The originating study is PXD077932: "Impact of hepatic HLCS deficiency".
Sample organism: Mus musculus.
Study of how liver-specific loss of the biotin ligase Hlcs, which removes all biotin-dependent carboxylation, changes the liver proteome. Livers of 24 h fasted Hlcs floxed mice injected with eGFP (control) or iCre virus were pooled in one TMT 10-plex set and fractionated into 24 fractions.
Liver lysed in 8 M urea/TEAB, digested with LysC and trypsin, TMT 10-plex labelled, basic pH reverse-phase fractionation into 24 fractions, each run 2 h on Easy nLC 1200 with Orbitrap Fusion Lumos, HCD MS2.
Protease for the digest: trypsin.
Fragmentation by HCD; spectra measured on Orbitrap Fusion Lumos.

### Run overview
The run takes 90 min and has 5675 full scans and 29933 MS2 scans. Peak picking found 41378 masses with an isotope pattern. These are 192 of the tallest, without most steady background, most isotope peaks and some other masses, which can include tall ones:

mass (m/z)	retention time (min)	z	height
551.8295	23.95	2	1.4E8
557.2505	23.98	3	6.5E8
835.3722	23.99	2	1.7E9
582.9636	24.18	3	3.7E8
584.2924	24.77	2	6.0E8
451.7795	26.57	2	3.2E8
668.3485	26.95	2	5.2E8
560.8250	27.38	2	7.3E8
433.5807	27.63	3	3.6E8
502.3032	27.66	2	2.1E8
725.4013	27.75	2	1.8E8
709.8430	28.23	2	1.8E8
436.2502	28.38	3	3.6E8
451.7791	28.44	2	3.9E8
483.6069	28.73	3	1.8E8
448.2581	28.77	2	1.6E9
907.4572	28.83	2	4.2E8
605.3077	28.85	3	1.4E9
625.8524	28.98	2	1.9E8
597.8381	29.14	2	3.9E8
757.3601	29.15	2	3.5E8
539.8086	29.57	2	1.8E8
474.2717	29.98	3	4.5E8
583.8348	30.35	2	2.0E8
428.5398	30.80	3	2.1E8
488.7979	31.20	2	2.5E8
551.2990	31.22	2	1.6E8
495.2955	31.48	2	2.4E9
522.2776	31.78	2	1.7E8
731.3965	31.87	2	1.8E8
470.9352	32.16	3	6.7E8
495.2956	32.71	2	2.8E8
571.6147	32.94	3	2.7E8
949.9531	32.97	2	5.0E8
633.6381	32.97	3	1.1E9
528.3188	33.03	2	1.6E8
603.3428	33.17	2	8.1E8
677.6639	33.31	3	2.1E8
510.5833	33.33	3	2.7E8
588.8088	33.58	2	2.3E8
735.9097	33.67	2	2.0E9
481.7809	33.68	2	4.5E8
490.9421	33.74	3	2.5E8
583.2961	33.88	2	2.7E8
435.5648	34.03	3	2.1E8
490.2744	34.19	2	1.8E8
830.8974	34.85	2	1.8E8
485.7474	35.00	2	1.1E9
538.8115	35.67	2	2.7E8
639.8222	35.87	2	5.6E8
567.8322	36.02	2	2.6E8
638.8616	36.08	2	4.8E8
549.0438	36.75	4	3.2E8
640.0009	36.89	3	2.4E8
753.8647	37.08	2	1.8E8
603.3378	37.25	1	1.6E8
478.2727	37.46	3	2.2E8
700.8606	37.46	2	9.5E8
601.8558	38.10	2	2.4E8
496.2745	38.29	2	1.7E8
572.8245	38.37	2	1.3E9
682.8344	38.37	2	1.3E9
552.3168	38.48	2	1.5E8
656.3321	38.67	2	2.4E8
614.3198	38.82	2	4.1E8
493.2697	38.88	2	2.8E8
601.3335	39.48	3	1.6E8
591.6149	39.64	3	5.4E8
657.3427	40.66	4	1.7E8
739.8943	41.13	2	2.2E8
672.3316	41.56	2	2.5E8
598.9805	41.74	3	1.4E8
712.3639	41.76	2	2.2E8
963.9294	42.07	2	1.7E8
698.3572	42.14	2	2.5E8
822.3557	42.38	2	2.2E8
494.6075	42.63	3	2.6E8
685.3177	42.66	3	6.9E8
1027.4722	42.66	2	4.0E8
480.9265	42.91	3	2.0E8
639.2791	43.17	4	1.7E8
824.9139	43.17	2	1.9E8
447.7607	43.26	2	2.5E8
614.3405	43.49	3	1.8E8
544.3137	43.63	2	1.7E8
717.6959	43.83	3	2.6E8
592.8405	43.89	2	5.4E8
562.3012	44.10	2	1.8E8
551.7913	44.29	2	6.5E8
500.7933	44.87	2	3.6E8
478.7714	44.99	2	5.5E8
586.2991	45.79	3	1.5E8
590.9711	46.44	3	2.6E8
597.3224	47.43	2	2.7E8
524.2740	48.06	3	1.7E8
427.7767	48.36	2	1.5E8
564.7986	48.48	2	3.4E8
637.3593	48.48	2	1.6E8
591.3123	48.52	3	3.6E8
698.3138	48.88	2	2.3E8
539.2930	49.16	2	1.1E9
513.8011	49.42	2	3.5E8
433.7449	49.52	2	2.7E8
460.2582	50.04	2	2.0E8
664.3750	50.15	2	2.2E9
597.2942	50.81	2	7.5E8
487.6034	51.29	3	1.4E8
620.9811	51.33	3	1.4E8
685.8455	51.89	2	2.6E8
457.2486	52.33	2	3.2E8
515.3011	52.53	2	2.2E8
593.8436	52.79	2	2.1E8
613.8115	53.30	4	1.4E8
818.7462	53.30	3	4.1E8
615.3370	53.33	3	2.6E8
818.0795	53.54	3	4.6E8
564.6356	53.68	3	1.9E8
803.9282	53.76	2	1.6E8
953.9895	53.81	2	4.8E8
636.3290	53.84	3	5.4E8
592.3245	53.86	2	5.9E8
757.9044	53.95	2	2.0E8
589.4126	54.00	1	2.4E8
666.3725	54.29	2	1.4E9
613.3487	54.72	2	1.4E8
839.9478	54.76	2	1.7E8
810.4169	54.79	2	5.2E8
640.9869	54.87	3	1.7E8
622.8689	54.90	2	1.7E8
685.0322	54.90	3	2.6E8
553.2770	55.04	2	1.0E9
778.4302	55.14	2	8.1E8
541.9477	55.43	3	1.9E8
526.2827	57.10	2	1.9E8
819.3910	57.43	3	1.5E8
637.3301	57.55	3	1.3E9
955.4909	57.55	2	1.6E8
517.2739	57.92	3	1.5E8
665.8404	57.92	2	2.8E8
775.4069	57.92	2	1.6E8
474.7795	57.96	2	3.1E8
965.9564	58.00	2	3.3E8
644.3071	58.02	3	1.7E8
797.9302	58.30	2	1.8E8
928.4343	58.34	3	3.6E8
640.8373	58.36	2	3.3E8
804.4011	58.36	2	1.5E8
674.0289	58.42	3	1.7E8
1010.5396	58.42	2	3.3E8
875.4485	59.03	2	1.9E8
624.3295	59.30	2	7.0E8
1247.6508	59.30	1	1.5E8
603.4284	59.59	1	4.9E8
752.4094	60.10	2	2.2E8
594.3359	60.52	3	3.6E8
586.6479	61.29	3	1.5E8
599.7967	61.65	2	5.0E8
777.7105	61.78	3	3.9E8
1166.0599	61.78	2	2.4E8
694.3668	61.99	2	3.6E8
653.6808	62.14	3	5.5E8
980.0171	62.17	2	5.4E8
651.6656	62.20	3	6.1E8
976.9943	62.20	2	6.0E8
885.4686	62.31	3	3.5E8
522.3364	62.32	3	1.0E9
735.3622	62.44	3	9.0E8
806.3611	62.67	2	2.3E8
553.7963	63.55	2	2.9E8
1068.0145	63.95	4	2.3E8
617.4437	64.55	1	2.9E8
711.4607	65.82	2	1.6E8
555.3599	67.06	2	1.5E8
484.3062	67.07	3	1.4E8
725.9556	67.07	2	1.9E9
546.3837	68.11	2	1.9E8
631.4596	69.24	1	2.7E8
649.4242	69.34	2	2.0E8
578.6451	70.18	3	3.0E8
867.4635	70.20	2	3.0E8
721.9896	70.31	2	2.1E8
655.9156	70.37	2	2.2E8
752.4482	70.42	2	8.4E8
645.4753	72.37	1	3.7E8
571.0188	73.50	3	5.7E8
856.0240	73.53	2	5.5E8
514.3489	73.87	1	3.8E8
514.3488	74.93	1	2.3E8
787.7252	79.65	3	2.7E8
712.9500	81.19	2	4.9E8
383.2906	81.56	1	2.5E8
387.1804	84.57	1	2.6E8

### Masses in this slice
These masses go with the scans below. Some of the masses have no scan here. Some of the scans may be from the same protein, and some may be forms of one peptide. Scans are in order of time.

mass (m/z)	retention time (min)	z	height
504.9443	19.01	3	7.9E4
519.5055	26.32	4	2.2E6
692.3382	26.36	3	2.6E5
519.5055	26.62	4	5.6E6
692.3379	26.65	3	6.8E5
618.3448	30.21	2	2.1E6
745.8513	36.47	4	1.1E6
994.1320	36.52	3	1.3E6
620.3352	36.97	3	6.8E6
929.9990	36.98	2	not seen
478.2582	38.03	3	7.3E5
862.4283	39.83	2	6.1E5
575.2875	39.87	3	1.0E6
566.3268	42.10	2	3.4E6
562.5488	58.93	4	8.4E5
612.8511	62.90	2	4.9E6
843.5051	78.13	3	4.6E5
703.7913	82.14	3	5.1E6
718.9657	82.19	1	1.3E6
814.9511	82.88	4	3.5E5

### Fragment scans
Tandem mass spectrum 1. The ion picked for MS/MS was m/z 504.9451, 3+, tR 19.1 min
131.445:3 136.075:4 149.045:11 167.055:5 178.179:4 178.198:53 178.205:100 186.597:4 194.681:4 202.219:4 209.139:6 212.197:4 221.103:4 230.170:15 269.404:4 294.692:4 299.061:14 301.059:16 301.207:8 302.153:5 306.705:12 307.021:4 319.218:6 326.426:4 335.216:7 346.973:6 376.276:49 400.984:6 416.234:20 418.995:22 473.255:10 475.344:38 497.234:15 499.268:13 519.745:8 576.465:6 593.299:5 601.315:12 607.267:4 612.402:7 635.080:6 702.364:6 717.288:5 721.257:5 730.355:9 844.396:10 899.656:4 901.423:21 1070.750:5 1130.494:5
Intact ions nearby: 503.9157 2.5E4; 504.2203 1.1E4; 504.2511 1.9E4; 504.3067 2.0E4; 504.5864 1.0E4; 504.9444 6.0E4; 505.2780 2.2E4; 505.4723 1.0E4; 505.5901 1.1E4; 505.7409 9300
Leading candidate: [+229.1629]-AN[+0.9840]GQENGHVK[+229.1629]
Reliability: 0.99
Runners-up: -
Protein: Myristoylated alanine-rich C-kinase substrate (Marcks, P26645)
Peak assignments: 230.170: intact tag, 301.207: b1, 306.705: y3²⁺, 335.216: y4²⁺, 376.276: y1, 416.234: b2, 473.255: b3, 475.344: y2, 499.268: precursor-NH3³⁺, 519.745: b8²⁺, 601.315: b4, 612.402: y3, 702.364: a5, 730.355: b5, 844.396: b6, 901.423: b7

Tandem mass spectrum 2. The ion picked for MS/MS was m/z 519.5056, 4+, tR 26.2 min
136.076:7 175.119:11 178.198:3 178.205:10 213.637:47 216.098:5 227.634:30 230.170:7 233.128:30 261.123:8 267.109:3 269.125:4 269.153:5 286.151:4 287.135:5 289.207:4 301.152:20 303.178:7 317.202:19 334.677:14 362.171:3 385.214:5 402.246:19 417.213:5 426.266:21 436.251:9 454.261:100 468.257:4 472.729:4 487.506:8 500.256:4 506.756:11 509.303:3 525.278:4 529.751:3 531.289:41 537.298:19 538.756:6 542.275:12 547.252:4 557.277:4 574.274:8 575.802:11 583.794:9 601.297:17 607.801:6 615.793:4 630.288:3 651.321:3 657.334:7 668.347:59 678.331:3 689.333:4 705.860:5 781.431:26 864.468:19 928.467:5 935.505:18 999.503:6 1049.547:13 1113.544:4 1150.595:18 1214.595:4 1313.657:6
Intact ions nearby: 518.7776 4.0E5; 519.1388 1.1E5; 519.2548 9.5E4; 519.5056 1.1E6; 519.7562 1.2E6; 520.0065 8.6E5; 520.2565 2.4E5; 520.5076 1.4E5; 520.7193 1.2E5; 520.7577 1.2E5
Leading candidate: [+229.1629]-SHM[+15.9949]PYTNAM[+15.9949]IHEVQR
Reliability: 0.99
Runners-up: -
Protein: Cytochrome P450 2C54 (Cyp2c54, Q6XVG2)
Peak assignments: 136.076: Y immonium, 175.119: y1, 216.098: internal TN, 227.634: b2²⁺, 230.170: intact tag, 233.128: internal PY-CO, 261.123: internal PY, 267.109: internal HE, 269.125: internal TNA-H2O, 286.151: y2-NH3, 287.135: internal TNA, 289.207: a1, 301.152: b3²⁺, 303.178: y2, 317.202: b1, 334.677: y5²⁺, 362.171: internal PYT, 402.246: y3, 426.266: a2, 436.251: b2-H2O, 454.261: b2, 468.257: y8-CH4SO²⁺, 472.729: b6-H2O²⁺, 500.256: y8²⁺, 525.278: y9-CH4SO²⁺, 529.751: b7-H2O²⁺, 531.289: y4, 537.298: b3-CH4SO, 538.756: b7²⁺, 547.252: internal PYTNA, 557.277: y9²⁺, 574.274: b8²⁺, 575.802: y10-CH4SO²⁺, 601.297: b3, 607.801: y10²⁺, 651.321: y5-NH3, 657.334: y11-CH4SO²⁺, 668.347: y5, 689.333: y11²⁺, 781.431: y6, 864.468: y7-CH4SO, 928.467: y7, 935.505: y8-CH4SO, 999.503: y8, 1049.547: y9-CH4SO, 1113.544: y9, 1150.595: y10-CH4SO, 1214.595: y10, 1313.657: y11-CH4SO

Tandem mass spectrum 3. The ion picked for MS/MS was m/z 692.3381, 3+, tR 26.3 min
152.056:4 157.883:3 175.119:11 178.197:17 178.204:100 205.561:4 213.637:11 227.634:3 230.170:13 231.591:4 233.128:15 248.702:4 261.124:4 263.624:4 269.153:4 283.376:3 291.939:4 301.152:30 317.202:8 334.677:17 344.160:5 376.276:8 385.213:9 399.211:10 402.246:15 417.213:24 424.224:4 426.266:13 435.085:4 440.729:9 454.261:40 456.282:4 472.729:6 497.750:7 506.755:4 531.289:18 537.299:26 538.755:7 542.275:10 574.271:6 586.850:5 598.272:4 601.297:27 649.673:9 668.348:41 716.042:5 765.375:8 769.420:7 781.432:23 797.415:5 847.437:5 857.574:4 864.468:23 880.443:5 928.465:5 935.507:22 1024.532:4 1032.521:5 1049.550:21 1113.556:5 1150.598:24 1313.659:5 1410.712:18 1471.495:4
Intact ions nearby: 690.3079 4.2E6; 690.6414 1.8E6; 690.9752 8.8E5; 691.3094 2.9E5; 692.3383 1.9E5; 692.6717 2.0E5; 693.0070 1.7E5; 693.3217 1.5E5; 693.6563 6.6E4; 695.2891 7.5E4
Same neutral mass as scan 2, at another charge and at about the same time. Shared peaks include that scan's y1, y3, y4, y5, y5²⁺, y6, y7 and y9.
Leading candidate: [+229.1629]-SHM[+15.9949]PYTNAM[+15.9949]IHEVQR
Reliability: 0.99
Runners-up: -
Protein: Cytochrome P450 2C54 (Cyp2c54, Q6XVG2)
Peak assignments: 175.119: y1, 227.634: b2²⁺, 230.170: intact tag, 301.152: b3²⁺, 317.202: b1, 334.677: y5²⁺, 402.246: y3, 426.266: a2, 454.261: b2, 472.729: b6-H2O²⁺, 531.289: y4, 537.299: b3-CH4SO, 538.755: b7²⁺, 574.271: b8²⁺, 601.297: b3, 668.348: y5, 781.432: y6, 797.415: b5-CH4SO, 864.468: y7-CH4SO, 928.465: y7, 935.507: y8-CH4SO, 1049.550: y9-CH4SO, 1113.556: y9, 1150.598: y10-CH4SO, 1313.659: y11-CH4SO, 1410.712: y12-CH4SO

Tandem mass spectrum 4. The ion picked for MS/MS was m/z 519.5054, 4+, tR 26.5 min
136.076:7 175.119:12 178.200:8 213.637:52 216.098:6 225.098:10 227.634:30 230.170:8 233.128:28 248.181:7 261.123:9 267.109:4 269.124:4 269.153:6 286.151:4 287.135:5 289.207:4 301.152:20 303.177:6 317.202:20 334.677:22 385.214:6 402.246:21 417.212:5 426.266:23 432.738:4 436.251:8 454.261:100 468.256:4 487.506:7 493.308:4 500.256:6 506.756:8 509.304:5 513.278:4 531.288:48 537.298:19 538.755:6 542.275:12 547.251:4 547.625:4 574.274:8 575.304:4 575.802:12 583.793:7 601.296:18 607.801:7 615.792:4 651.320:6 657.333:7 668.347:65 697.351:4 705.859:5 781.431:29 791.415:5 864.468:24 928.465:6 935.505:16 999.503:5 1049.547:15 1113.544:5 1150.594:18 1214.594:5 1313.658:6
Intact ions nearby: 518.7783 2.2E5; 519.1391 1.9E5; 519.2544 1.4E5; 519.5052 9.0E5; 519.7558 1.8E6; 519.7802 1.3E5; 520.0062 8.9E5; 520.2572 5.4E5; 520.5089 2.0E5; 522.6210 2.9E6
Same neutral mass as scan 3, at another charge and at about the same time. Recurring here: that scan's y1, y3, y4, y5, y5²⁺, y6, y7 and y9.
Leading candidate: [+229.1629]-SHM[+15.9949]PYTNAM[+15.9949]IHEVQR
Reliability: 0.99
Runners-up: -
Protein: Cytochrome P450 2C54 (Cyp2c54, Q6XVG2)
Peak assignments: 136.076: Y immonium, 175.119: y1, 216.098: internal TN, 227.634: b2²⁺, 230.170: intact tag, 233.128: internal PY-CO, 261.123: internal PY, 267.109: internal HE, 269.124: internal TNA-H2O, 286.151: y2-NH3, 287.135: internal TNA, 289.207: a1, 301.152: b3²⁺, 303.177: y2, 317.202: b1, 334.677: y5²⁺, 402.246: y3, 426.266: a2, 436.251: b2-H2O, 454.261: b2, 468.256: y8-CH4SO²⁺, 500.256: y8²⁺, 513.278: y4-H2O, 531.288: y4, 537.298: b3-CH4SO, 538.755: b7²⁺, 547.251: internal PYTNA, 574.274: b8²⁺, 575.802: y10-CH4SO²⁺, 601.296: b3, 607.801: y10²⁺, 651.320: y5-NH3, 668.347: y5, 781.431: y6, 864.468: y7-CH4SO, 928.465: y7, 935.505: y8-CH4SO, 999.503: y8, 1049.547: y9-CH4SO, 1113.544: y9, 1150.594: y10-CH4SO, 1214.594: y10, 1313.658: y11-CH4SO

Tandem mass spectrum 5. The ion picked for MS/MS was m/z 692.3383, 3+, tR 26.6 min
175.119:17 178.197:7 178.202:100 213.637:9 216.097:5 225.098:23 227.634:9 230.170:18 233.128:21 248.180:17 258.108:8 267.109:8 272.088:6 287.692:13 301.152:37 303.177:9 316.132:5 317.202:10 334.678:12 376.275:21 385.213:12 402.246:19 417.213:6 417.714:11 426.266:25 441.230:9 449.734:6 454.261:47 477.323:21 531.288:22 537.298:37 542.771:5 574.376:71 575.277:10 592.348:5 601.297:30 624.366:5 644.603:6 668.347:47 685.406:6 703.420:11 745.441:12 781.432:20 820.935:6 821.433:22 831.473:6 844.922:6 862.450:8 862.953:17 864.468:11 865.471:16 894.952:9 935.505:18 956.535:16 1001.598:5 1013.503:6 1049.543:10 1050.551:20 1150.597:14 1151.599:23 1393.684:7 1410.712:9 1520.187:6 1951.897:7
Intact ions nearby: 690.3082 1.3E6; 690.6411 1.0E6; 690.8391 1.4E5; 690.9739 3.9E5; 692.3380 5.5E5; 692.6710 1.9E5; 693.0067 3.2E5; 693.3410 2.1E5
The same neutral mass as scan 2, at another charge and at about the same time. The peaks in common include scan 2's b3²⁺, y1, y2, y3, y4, y5, y5²⁺ and y6.
Leading candidate: [+229.1629]-SHM[+15.9949]PYTNAM[+15.9949]IHEVQR
Reliability: 0.99
Runners-up: -
Protein: Cytochrome P450 2C54 (Cyp2c54, Q6XVG2)
Peak assignments: 175.119: y1, 227.634: b2²⁺, 230.170: intact tag, 301.152: b3²⁺, 303.177: y2, 317.202: b1, 334.678: y5²⁺, 402.246: y3, 426.266: a2, 454.261: b2, 531.288: y4, 537.298: b3-CH4SO, 601.297: b3, 668.347: y5, 781.432: y6, 864.468: y7-CH4SO, 935.505: y8-CH4SO, 1049.543: y9-CH4SO, 1150.597: y10-CH4SO, 1410.712: y12-CH4SO

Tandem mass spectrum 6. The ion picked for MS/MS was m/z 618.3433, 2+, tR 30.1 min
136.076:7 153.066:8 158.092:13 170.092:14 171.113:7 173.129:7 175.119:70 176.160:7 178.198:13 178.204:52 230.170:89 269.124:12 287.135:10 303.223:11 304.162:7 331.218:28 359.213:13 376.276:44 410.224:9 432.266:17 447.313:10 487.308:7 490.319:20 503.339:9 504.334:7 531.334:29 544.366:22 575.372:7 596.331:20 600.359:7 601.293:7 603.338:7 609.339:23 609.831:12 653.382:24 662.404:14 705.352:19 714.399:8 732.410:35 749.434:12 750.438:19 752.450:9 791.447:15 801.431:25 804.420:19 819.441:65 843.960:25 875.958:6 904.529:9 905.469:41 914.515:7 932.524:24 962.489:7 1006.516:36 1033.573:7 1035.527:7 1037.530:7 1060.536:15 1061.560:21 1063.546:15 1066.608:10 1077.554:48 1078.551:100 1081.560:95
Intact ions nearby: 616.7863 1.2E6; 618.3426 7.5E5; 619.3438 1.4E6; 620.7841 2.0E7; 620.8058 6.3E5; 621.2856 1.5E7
Leading candidate: [+229.1629]-TTVSNSLER
Reliability: 0.99
Runners-up: -
Protein: Apolipoprotein B-100 (Apob, E9Q414)
Peak assignments: 158.092: y1-NH3, 175.119: y1, 230.170: intact tag, 287.135: y2-NH3, 303.223: a1, 304.162: y2, 331.218: b1, 432.266: b2, 503.339: a3, 531.334: b3, 600.359: b4-H2O, 601.293: y5-NH3, 609.339: precursor-H2O²⁺, 609.831: precursor-NH3²⁺, 705.352: y6, 714.399: b5-H2O, 732.410: b5, 791.447: a6, 801.431: b6-H2O, 804.420: y7, 819.441: b6, 904.529: a7, 905.469: y8, 914.515: b7-H2O, 932.524: b7, 1033.573: a8, 1061.560: b8

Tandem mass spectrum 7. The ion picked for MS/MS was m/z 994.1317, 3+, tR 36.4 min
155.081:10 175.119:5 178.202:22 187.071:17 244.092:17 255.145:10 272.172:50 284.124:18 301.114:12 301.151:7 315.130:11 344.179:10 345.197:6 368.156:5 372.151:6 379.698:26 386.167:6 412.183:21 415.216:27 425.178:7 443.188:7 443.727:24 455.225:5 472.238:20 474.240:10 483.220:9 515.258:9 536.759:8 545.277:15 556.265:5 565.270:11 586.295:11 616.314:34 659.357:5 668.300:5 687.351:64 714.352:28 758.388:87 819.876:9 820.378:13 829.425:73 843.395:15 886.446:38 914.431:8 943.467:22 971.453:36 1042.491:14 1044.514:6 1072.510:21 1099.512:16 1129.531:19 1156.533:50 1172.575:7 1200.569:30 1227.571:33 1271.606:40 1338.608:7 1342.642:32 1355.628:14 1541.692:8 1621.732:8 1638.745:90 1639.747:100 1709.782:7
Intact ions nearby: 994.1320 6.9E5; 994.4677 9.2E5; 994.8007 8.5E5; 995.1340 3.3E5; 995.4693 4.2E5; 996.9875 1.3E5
Leading candidate: [+229.1629]-DEAAAAAGGEGAAAPGEQAGGAGAEGAAGGEPR
Reliability: 0.99
Runners-up: -
Protein: Myristoylated alanine-rich C-kinase substrate (Marcks, P26645)
Peak assignments: 155.081: internal PG, 175.119: y1, 187.071: internal GE, 244.092: internal GGE, 255.145: y2-NH3, 272.172: y2, 284.124: internal PGE, 301.114: internal GGEG, 315.130: internal GEQ, 345.197: b1, 386.167: internal GEQA, 412.183: internal PGEQ, 474.240: b2, 483.220: internal PGEQA, 515.258: y5, 545.277: b3, 586.295: y6, 616.314: b4, 659.357: a5, 687.351: b5, 714.352: y8, 758.388: b6, 819.876: y19²⁺, 820.378: y19²⁺ 13C, 829.425: b7, 843.395: y9, 886.446: b8, 914.431: y10, 943.467: b9, 971.453: y11, 1042.491: y12, 1044.514: a10, 1072.510: b10, 1099.512: y13, 1129.531: b11, 1156.533: y14, 1172.575: a12, 1200.569: b12, 1227.571: y15, 1271.606: b13, 1338.608: y16-NH3, 1342.642: b14, 1355.628: y16, 1541.692: y18, 1621.732: y19-NH3, 1638.745: y19, 1639.747: y19 13C, 1709.782: y20

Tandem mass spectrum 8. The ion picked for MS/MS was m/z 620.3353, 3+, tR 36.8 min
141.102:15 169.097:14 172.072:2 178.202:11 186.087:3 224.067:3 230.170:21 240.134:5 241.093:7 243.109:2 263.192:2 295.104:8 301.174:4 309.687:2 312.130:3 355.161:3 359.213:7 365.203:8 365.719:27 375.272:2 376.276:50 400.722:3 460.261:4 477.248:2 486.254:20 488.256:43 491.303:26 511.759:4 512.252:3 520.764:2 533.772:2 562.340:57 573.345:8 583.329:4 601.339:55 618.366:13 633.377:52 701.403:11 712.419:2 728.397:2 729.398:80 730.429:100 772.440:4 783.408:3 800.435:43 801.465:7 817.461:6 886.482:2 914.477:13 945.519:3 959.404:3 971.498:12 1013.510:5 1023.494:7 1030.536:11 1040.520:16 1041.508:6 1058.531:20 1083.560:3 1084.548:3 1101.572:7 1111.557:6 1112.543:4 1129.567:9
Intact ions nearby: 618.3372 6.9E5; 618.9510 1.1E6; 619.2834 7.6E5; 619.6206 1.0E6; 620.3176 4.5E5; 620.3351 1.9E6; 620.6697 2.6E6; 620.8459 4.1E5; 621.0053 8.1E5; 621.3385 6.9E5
Leading candidate: [+229.1629]-EELQANGSAPAADK[+229.1629]
Reliability: 0.99
Runners-up: -
Protein: Myristoylated alanine-rich C-kinase substrate (Marcks, P26645)
Peak assignments: 141.102: internal AP-CO, 169.097: internal AP, 172.072: internal NG, 186.087: internal AN, 230.170: intact tag, 240.134: internal APA, 243.109: internal ANG, 355.161: internal PAAD, 359.213: b1, 365.719: y5²⁺, 376.276: y1, 460.261: a2, 488.256: b2, 491.303: y2, 562.340: y3, 573.345: a3, 583.329: b3-H2O, 601.339: b3, 633.377: y4, 701.403: a4, 712.419: y5-H2O, 729.398: b4, 730.429: y5, 772.440: a5, 783.408: b5-NH3, 800.435: b5, 801.465: y6, 886.482: a6, 914.477: b6, 945.519: y8, 971.498: b7, 1030.536: a8, 1040.520: b8-H2O, 1041.508: b8-NH3, 1058.531: b8, 1101.572: a9, 1111.557: b9-H2O, 1112.543: b9-NH3, 1129.567: b9

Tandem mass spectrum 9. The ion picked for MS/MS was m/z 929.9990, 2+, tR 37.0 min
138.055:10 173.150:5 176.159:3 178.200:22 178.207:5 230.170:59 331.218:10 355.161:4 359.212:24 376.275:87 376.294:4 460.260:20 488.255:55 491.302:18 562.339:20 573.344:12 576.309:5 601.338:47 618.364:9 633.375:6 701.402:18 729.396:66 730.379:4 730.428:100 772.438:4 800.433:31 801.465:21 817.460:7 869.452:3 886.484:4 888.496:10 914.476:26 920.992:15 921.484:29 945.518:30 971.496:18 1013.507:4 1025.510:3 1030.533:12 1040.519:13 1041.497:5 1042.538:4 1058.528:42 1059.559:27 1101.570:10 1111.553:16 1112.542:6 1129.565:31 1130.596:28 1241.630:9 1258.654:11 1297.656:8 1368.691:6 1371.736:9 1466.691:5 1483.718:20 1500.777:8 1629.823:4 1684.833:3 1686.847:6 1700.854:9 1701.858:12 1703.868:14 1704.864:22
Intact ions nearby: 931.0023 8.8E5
The same neutral mass as scan 8, at another charge and at about the same time. Recurring here: that scan's b9, y1, y2, y3, y4, y5, y6 and y8.
Leading candidate: [+229.1629]-EELQANGSAPAADK[+229.1629]
Reliability: 0.99
Runners-up: -
Protein: Myristoylated alanine-rich C-kinase substrate (Marcks, P26645)
Peak assignments: 230.170: intact tag, 331.218: a1, 355.161: internal PAAD, 359.212: b1, 376.275: y1, 460.260: a2, 488.255: b2, 491.302: y2, 562.339: y3, 573.344: a3, 601.338: b3, 633.375: y4, 701.402: a4, 729.396: b4, 730.428: y5, 772.438: a5, 800.433: b5, 801.465: y6, 886.484: a6, 888.496: y7, 914.476: b6, 920.992: precursor-H2O²⁺, 921.484: precursor-NH3²⁺, 945.518: y8, 971.496: b7, 1030.533: a8, 1040.519: b8-H2O, 1041.497: b8-NH3, 1042.538: y9-NH3, 1058.528: b8, 1059.559: y9, 1101.570: a9, 1111.553: b9-H2O, 1112.542: b9-NH3, 1129.565: b9, 1130.596: y10, 1241.630: y11-NH3, 1258.654: y11, 1297.656: b11, 1368.691: b12, 1371.736: y12, 1466.691: b13-NH3, 1483.718: b13, 1500.777: y13

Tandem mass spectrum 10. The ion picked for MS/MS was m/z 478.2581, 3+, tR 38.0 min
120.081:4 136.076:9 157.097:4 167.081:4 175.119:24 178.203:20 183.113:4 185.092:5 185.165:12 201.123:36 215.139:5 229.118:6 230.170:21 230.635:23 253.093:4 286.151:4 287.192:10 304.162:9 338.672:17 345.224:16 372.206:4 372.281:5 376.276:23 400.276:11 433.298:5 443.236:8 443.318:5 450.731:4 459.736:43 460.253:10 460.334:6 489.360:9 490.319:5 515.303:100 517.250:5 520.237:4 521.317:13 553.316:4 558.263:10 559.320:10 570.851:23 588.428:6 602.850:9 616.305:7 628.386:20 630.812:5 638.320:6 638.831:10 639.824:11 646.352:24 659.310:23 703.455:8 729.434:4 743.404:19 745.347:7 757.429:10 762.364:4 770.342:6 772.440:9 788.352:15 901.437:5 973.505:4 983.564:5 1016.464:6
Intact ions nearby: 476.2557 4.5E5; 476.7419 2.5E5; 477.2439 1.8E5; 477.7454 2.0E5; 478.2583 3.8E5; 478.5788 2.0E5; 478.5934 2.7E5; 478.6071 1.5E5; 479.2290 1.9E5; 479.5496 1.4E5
Leading candidate: [+229.1629]-GLDLETDRER
Reliability: 0.99
Runners-up: -
Protein: Putative helicase MOV-10 (Mov10, P23249)
Peak assignments: 175.119: y1, 201.123: internal LD-CO, 229.118: internal LD, 230.170: intact tag, 230.635: y3²⁺, 286.151: y2-H2O, 287.192: b1, 304.162: y2, 338.672: y5²⁺, 372.281: a2, 400.276: b2, 443.236: y3-NH3, 450.731: y7-H2O²⁺, 459.736: y7²⁺, 515.303: b3, 517.250: y8²⁺, 558.263: y4-NH3, 628.386: b4, 659.310: y5-NH3, 729.434: a5, 757.429: b5, 788.352: y6-NH3, 901.437: y7-NH3, 973.505: b7, 1016.464: y8-NH3

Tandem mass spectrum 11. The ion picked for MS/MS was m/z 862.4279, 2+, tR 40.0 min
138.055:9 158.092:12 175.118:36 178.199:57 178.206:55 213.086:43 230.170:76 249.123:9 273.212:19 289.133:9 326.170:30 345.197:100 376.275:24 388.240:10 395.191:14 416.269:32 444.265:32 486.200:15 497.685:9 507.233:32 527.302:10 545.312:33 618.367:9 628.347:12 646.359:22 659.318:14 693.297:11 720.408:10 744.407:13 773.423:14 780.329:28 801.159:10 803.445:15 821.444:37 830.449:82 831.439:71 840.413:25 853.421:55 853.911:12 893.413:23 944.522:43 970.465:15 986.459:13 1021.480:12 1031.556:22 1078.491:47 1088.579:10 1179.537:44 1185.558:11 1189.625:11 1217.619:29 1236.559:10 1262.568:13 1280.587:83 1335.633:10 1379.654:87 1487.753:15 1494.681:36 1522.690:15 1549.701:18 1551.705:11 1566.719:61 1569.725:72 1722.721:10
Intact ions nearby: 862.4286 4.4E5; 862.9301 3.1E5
Leading candidate: [+229.1629]-DVTTGQLSGESNMR
Reliability: 0.99
Runners-up: -
Protein: Apolipoprotein B-100 (Apob, E9Q414)
Peak assignments: 158.092: y1-NH3, 175.118: y1, 230.170: intact tag, 289.133: y2-NH3, 345.197: b1, 416.269: a2, 444.265: b2, 507.233: y4, 527.302: b3-H2O, 545.312: b3, 618.367: a4, 628.347: b4-H2O, 646.359: b4, 693.297: y6, 780.329: y7, 803.445: a6, 831.439: b6, 853.421: precursor-H2O²⁺, 853.911: precursor-NH3²⁺, 893.413: y8, 944.522: b7, 1021.480: y9, 1031.556: b8, 1078.491: y10, 1088.579: b9, 1179.537: y11, 1189.625: a10, 1217.619: b10, 1262.568: y12-H2O, 1280.587: y12, 1379.654: y13

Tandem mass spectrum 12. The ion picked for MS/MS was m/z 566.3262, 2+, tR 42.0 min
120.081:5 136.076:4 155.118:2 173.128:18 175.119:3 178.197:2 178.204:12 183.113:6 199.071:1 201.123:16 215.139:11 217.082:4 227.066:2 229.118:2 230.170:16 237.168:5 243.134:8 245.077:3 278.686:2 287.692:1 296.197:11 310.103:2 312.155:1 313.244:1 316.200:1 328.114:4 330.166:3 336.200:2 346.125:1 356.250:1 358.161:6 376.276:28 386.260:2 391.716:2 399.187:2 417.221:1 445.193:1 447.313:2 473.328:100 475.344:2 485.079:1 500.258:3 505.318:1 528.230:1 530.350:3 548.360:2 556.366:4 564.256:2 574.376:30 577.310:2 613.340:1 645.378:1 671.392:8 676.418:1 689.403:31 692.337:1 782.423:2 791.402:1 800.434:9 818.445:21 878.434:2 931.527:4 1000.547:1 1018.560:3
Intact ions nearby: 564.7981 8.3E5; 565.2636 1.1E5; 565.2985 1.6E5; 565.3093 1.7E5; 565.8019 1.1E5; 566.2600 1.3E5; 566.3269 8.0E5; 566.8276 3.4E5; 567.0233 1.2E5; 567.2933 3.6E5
Leading candidate: LSLEDTPK[+229.1629]
Reliability: 0.99
Runners-up: -
Protein: Apolipoprotein B-100 (Apob, E9Q414)
Peak assignments: 173.128: a2, 183.113: b2-H2O, 199.071: internal DT-H2O, 201.123: b2, 215.139: internal LE-CO, 217.082: internal DT, 227.066: internal ED-H2O, 230.170: intact tag, 243.134: internal LE, 245.077: internal ED, 296.197: b3-H2O, 312.155: internal SLE-H2O, 328.114: internal EDT-H2O, 330.166: internal SLE, 336.200: y4-H2O²⁺, 346.125: internal EDT, 358.161: internal LED, 376.276: y1, 445.193: internal SLED, 473.328: y2, 556.366: y3-H2O, 574.376: y3, 671.392: y4-H2O, 689.403: y4, 800.434: y5-H2O, 818.445: y5, 931.527: y6, 1000.547: y7-H2O, 1018.560: y7

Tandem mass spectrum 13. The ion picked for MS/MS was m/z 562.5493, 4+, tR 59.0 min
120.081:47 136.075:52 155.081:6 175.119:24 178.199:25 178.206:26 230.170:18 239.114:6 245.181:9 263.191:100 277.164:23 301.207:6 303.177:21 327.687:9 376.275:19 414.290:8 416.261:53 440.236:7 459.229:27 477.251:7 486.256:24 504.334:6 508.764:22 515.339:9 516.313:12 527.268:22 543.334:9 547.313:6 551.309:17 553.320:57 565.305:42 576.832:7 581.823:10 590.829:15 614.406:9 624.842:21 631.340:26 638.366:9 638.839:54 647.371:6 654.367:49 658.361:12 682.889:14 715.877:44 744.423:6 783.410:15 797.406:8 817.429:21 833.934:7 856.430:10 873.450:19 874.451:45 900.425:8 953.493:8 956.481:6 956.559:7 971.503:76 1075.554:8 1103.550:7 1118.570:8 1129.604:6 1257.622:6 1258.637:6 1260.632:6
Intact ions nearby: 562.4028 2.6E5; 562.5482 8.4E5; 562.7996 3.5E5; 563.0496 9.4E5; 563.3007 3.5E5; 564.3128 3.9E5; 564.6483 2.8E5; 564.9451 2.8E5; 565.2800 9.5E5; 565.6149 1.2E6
Leading candidate: no reliable match

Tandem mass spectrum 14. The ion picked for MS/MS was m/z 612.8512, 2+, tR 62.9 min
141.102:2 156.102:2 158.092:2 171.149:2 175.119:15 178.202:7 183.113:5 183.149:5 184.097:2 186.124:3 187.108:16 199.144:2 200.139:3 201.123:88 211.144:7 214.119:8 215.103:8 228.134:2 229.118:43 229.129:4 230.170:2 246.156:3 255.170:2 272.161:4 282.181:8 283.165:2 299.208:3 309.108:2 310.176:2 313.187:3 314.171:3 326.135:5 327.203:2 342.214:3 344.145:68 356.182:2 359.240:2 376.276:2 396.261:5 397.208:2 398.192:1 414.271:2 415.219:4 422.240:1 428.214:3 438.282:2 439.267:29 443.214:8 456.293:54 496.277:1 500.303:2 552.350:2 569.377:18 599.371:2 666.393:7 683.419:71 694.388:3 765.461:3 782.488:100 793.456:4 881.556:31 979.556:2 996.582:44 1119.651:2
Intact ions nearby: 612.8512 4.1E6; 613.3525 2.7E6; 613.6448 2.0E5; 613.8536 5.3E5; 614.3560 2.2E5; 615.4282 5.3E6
Leading candidate: DLDVVNIPLAR
Reliability: 0.99
Runners-up: -
Protein: Apolipoprotein B-100 (Apob, E9Q414)
Peak assignments: 158.092: y1-NH3, 171.149: internal VV-CO, 175.119: y1, 183.149: internal IP-CO, 186.124: internal VN-CO, 187.108: internal DV-CO, 199.144: internal VV, 200.139: internal NI-CO, 201.123: a2, 211.144: internal IP, 214.119: internal VN, 215.103: internal DV, 228.134: internal NI, 229.118: b2, 229.129: y2-NH3, 246.156: y2, 282.181: internal PLA, 313.187: internal VVN, 314.171: internal DVV, 326.135: b3-H2O, 327.203: internal VNI, 342.214: y6²⁺, 344.145: b3, 359.240: y3, 415.219: a4, 428.214: internal DVVN, 438.282: y4-H2O, 439.267: y4-NH3, 443.214: b4, 456.293: y4, 552.350: y5-NH3, 569.377: y5, 666.393: y6-NH3, 683.419: y6, 765.461: y7-NH3, 782.488: y7, 881.556: y8, 996.582: y9

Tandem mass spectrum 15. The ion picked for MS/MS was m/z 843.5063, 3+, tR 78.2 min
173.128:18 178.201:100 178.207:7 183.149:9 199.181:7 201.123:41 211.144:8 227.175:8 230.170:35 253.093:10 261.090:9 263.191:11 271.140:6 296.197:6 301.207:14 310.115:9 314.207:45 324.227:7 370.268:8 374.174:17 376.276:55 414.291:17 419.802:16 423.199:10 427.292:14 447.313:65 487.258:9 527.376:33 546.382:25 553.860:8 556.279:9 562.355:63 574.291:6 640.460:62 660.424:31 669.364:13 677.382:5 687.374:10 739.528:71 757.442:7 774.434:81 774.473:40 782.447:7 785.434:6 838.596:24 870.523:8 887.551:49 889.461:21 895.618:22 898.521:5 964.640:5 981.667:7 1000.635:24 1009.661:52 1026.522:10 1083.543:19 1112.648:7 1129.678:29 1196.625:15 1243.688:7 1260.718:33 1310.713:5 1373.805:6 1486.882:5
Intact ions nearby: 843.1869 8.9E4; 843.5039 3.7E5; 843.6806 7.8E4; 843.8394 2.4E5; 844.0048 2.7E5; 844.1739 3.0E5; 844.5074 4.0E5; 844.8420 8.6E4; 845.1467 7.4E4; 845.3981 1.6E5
Leading candidate: [+229.1629]-ALLIVVGNPLLLGHDPDWK[+229.1629]
Reliability: 0.99
Runners-up: -
Protein: Putative helicase MOV-10 (Mov10, P23249)
Peak assignments: 183.149: internal PL-CO, 199.181: internal LL-CO, 211.144: internal PL, 227.175: internal LL, 230.170: intact tag, 253.093: internal HD, 271.140: internal VGN, 301.207: b1, 310.115: internal GHD, 324.227: internal PLL, 376.276: y1, 414.291: b2, 423.199: internal LGHD, 527.376: b3, 562.355: y2, 640.460: b4, 677.382: y3, 739.528: b5, 774.434: y4, 838.596: b6, 889.461: y5, 895.618: b7, 981.667: a8, 1009.661: b8, 1026.522: y6, 1083.543: y7, 1196.625: y8

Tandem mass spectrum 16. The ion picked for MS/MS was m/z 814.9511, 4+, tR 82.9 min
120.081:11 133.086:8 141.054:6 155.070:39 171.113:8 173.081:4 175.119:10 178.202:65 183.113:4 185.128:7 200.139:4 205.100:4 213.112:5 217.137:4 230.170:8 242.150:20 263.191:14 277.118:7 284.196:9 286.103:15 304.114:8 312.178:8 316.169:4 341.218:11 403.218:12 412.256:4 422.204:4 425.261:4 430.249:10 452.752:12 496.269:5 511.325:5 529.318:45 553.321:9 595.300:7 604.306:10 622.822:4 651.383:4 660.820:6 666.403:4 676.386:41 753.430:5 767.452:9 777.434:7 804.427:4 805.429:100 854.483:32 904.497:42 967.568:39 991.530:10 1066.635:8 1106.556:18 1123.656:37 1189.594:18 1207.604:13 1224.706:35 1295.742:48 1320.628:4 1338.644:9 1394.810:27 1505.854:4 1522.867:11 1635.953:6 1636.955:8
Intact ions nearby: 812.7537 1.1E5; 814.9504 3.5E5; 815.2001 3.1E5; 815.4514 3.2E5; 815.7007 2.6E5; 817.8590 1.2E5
Leading candidate: [+229.1629]-EAVFEVSDTMIAVLQVATGVISTLQIHR
Reliability: 0.99
Runners-up: -
Protein: Argininosuccinate lyase (Asl, Q91YI0)
Peak assignments: 120.081: F immonium, 171.113: internal AV, 175.119: y1, 185.128: internal IA, 230.170: intact tag, 242.150: internal LQ, 277.118: internal FE, 284.196: internal IAV, 286.103: internal SDT-H2O, 304.114: internal SDT, 312.178: y2, 316.169: internal MIA, 341.218: internal VLQ, 412.256: internal AVLQ, 425.261: y3, 430.249: b2, 529.318: b3, 553.321: y4, 666.403: y5, 676.386: b4, 753.430: y14-NH3²⁺, 767.452: y6, 777.434: a5, 805.429: b5, 854.483: y7, 904.497: b6, 967.568: y8, 991.530: b7, 1066.635: y9, 1106.556: b8, 1123.656: y10, 1189.594: b9-H2O, 1207.604: b9, 1224.706: y11, 1295.742: y12, 1320.628: b10-H2O, 1338.644: b10, 1394.810: y13, 1505.854: y14-NH3, 1522.867: y14, 1635.953: y15, 1636.955: y15 13C

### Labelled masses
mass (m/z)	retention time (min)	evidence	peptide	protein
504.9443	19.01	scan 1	[+229.1629]-AN[+0.9840]GQENGHVK[+229.1629]	Marcks
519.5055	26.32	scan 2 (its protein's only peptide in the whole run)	[+229.1629]-SHM[+15.9949]PYTNAM[+15.9949]IHEVQR	Cyp2c54 (rests on one peptide)
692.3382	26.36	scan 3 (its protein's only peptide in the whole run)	[+229.1629]-SHM[+15.9949]PYTNAM[+15.9949]IHEVQR	Cyp2c54 (rests on one peptide)
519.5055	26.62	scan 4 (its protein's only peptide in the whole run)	[+229.1629]-SHM[+15.9949]PYTNAM[+15.9949]IHEVQR	Cyp2c54 (rests on one peptide)
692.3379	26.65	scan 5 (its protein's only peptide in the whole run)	[+229.1629]-SHM[+15.9949]PYTNAM[+15.9949]IHEVQR	Cyp2c54 (rests on one peptide)
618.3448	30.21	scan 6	[+229.1629]-TTVSNSLER	Apob
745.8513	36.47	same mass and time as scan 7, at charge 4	[+229.1629]-DEAAAAAGGEGAAAPGEQAGGAGAEGAAGGEPR	Marcks
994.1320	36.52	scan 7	[+229.1629]-DEAAAAAGGEGAAAPGEQAGGAGAEGAAGGEPR	Marcks
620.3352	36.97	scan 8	[+229.1629]-EELQANGSAPAADK[+229.1629]	Marcks
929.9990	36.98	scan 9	[+229.1629]-EELQANGSAPAADK[+229.1629]	Marcks
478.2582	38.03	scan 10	[+229.1629]-GLDLETDRER	Mov10
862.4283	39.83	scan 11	[+229.1629]-DVTTGQLSGESNMR	Apob
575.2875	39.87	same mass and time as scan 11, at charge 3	[+229.1629]-DVTTGQLSGESNMR	Apob
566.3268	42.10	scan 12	LSLEDTPK[+229.1629]	Apob
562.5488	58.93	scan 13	unlabelled	-
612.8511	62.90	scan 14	DLDVVNIPLAR	Apob
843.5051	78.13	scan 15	[+229.1629]-ALLIVVGNPLLLGHDPDWK[+229.1629]	Mov10
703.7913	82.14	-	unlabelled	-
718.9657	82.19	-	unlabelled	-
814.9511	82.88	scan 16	[+229.1629]-EAVFEVSDTMIAVLQVATGVISTLQIHR	Asl

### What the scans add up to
- Scans 1, 7, 8 and 9: 3 peptides of Myristoylated alanine-rich C-kinase substrate (Marcks, P26645). These scans cover residues 31-40, 56-69 and 187-219 of its 309 residues.
- Scans 6, 11, 12 and 14: 4 peptides of Apolipoprotein B-100 (Apob, E9Q414). These scans cover residues 286-293, 1508-1521, 2474-2482 and 2689-2699 of its 4505 residues.
- Scans 10 and 15: 2 peptides of Putative helicase MOV-10 (Mov10, P23249). These scans cover residues 25-34 and 915-933 of its 1004 residues.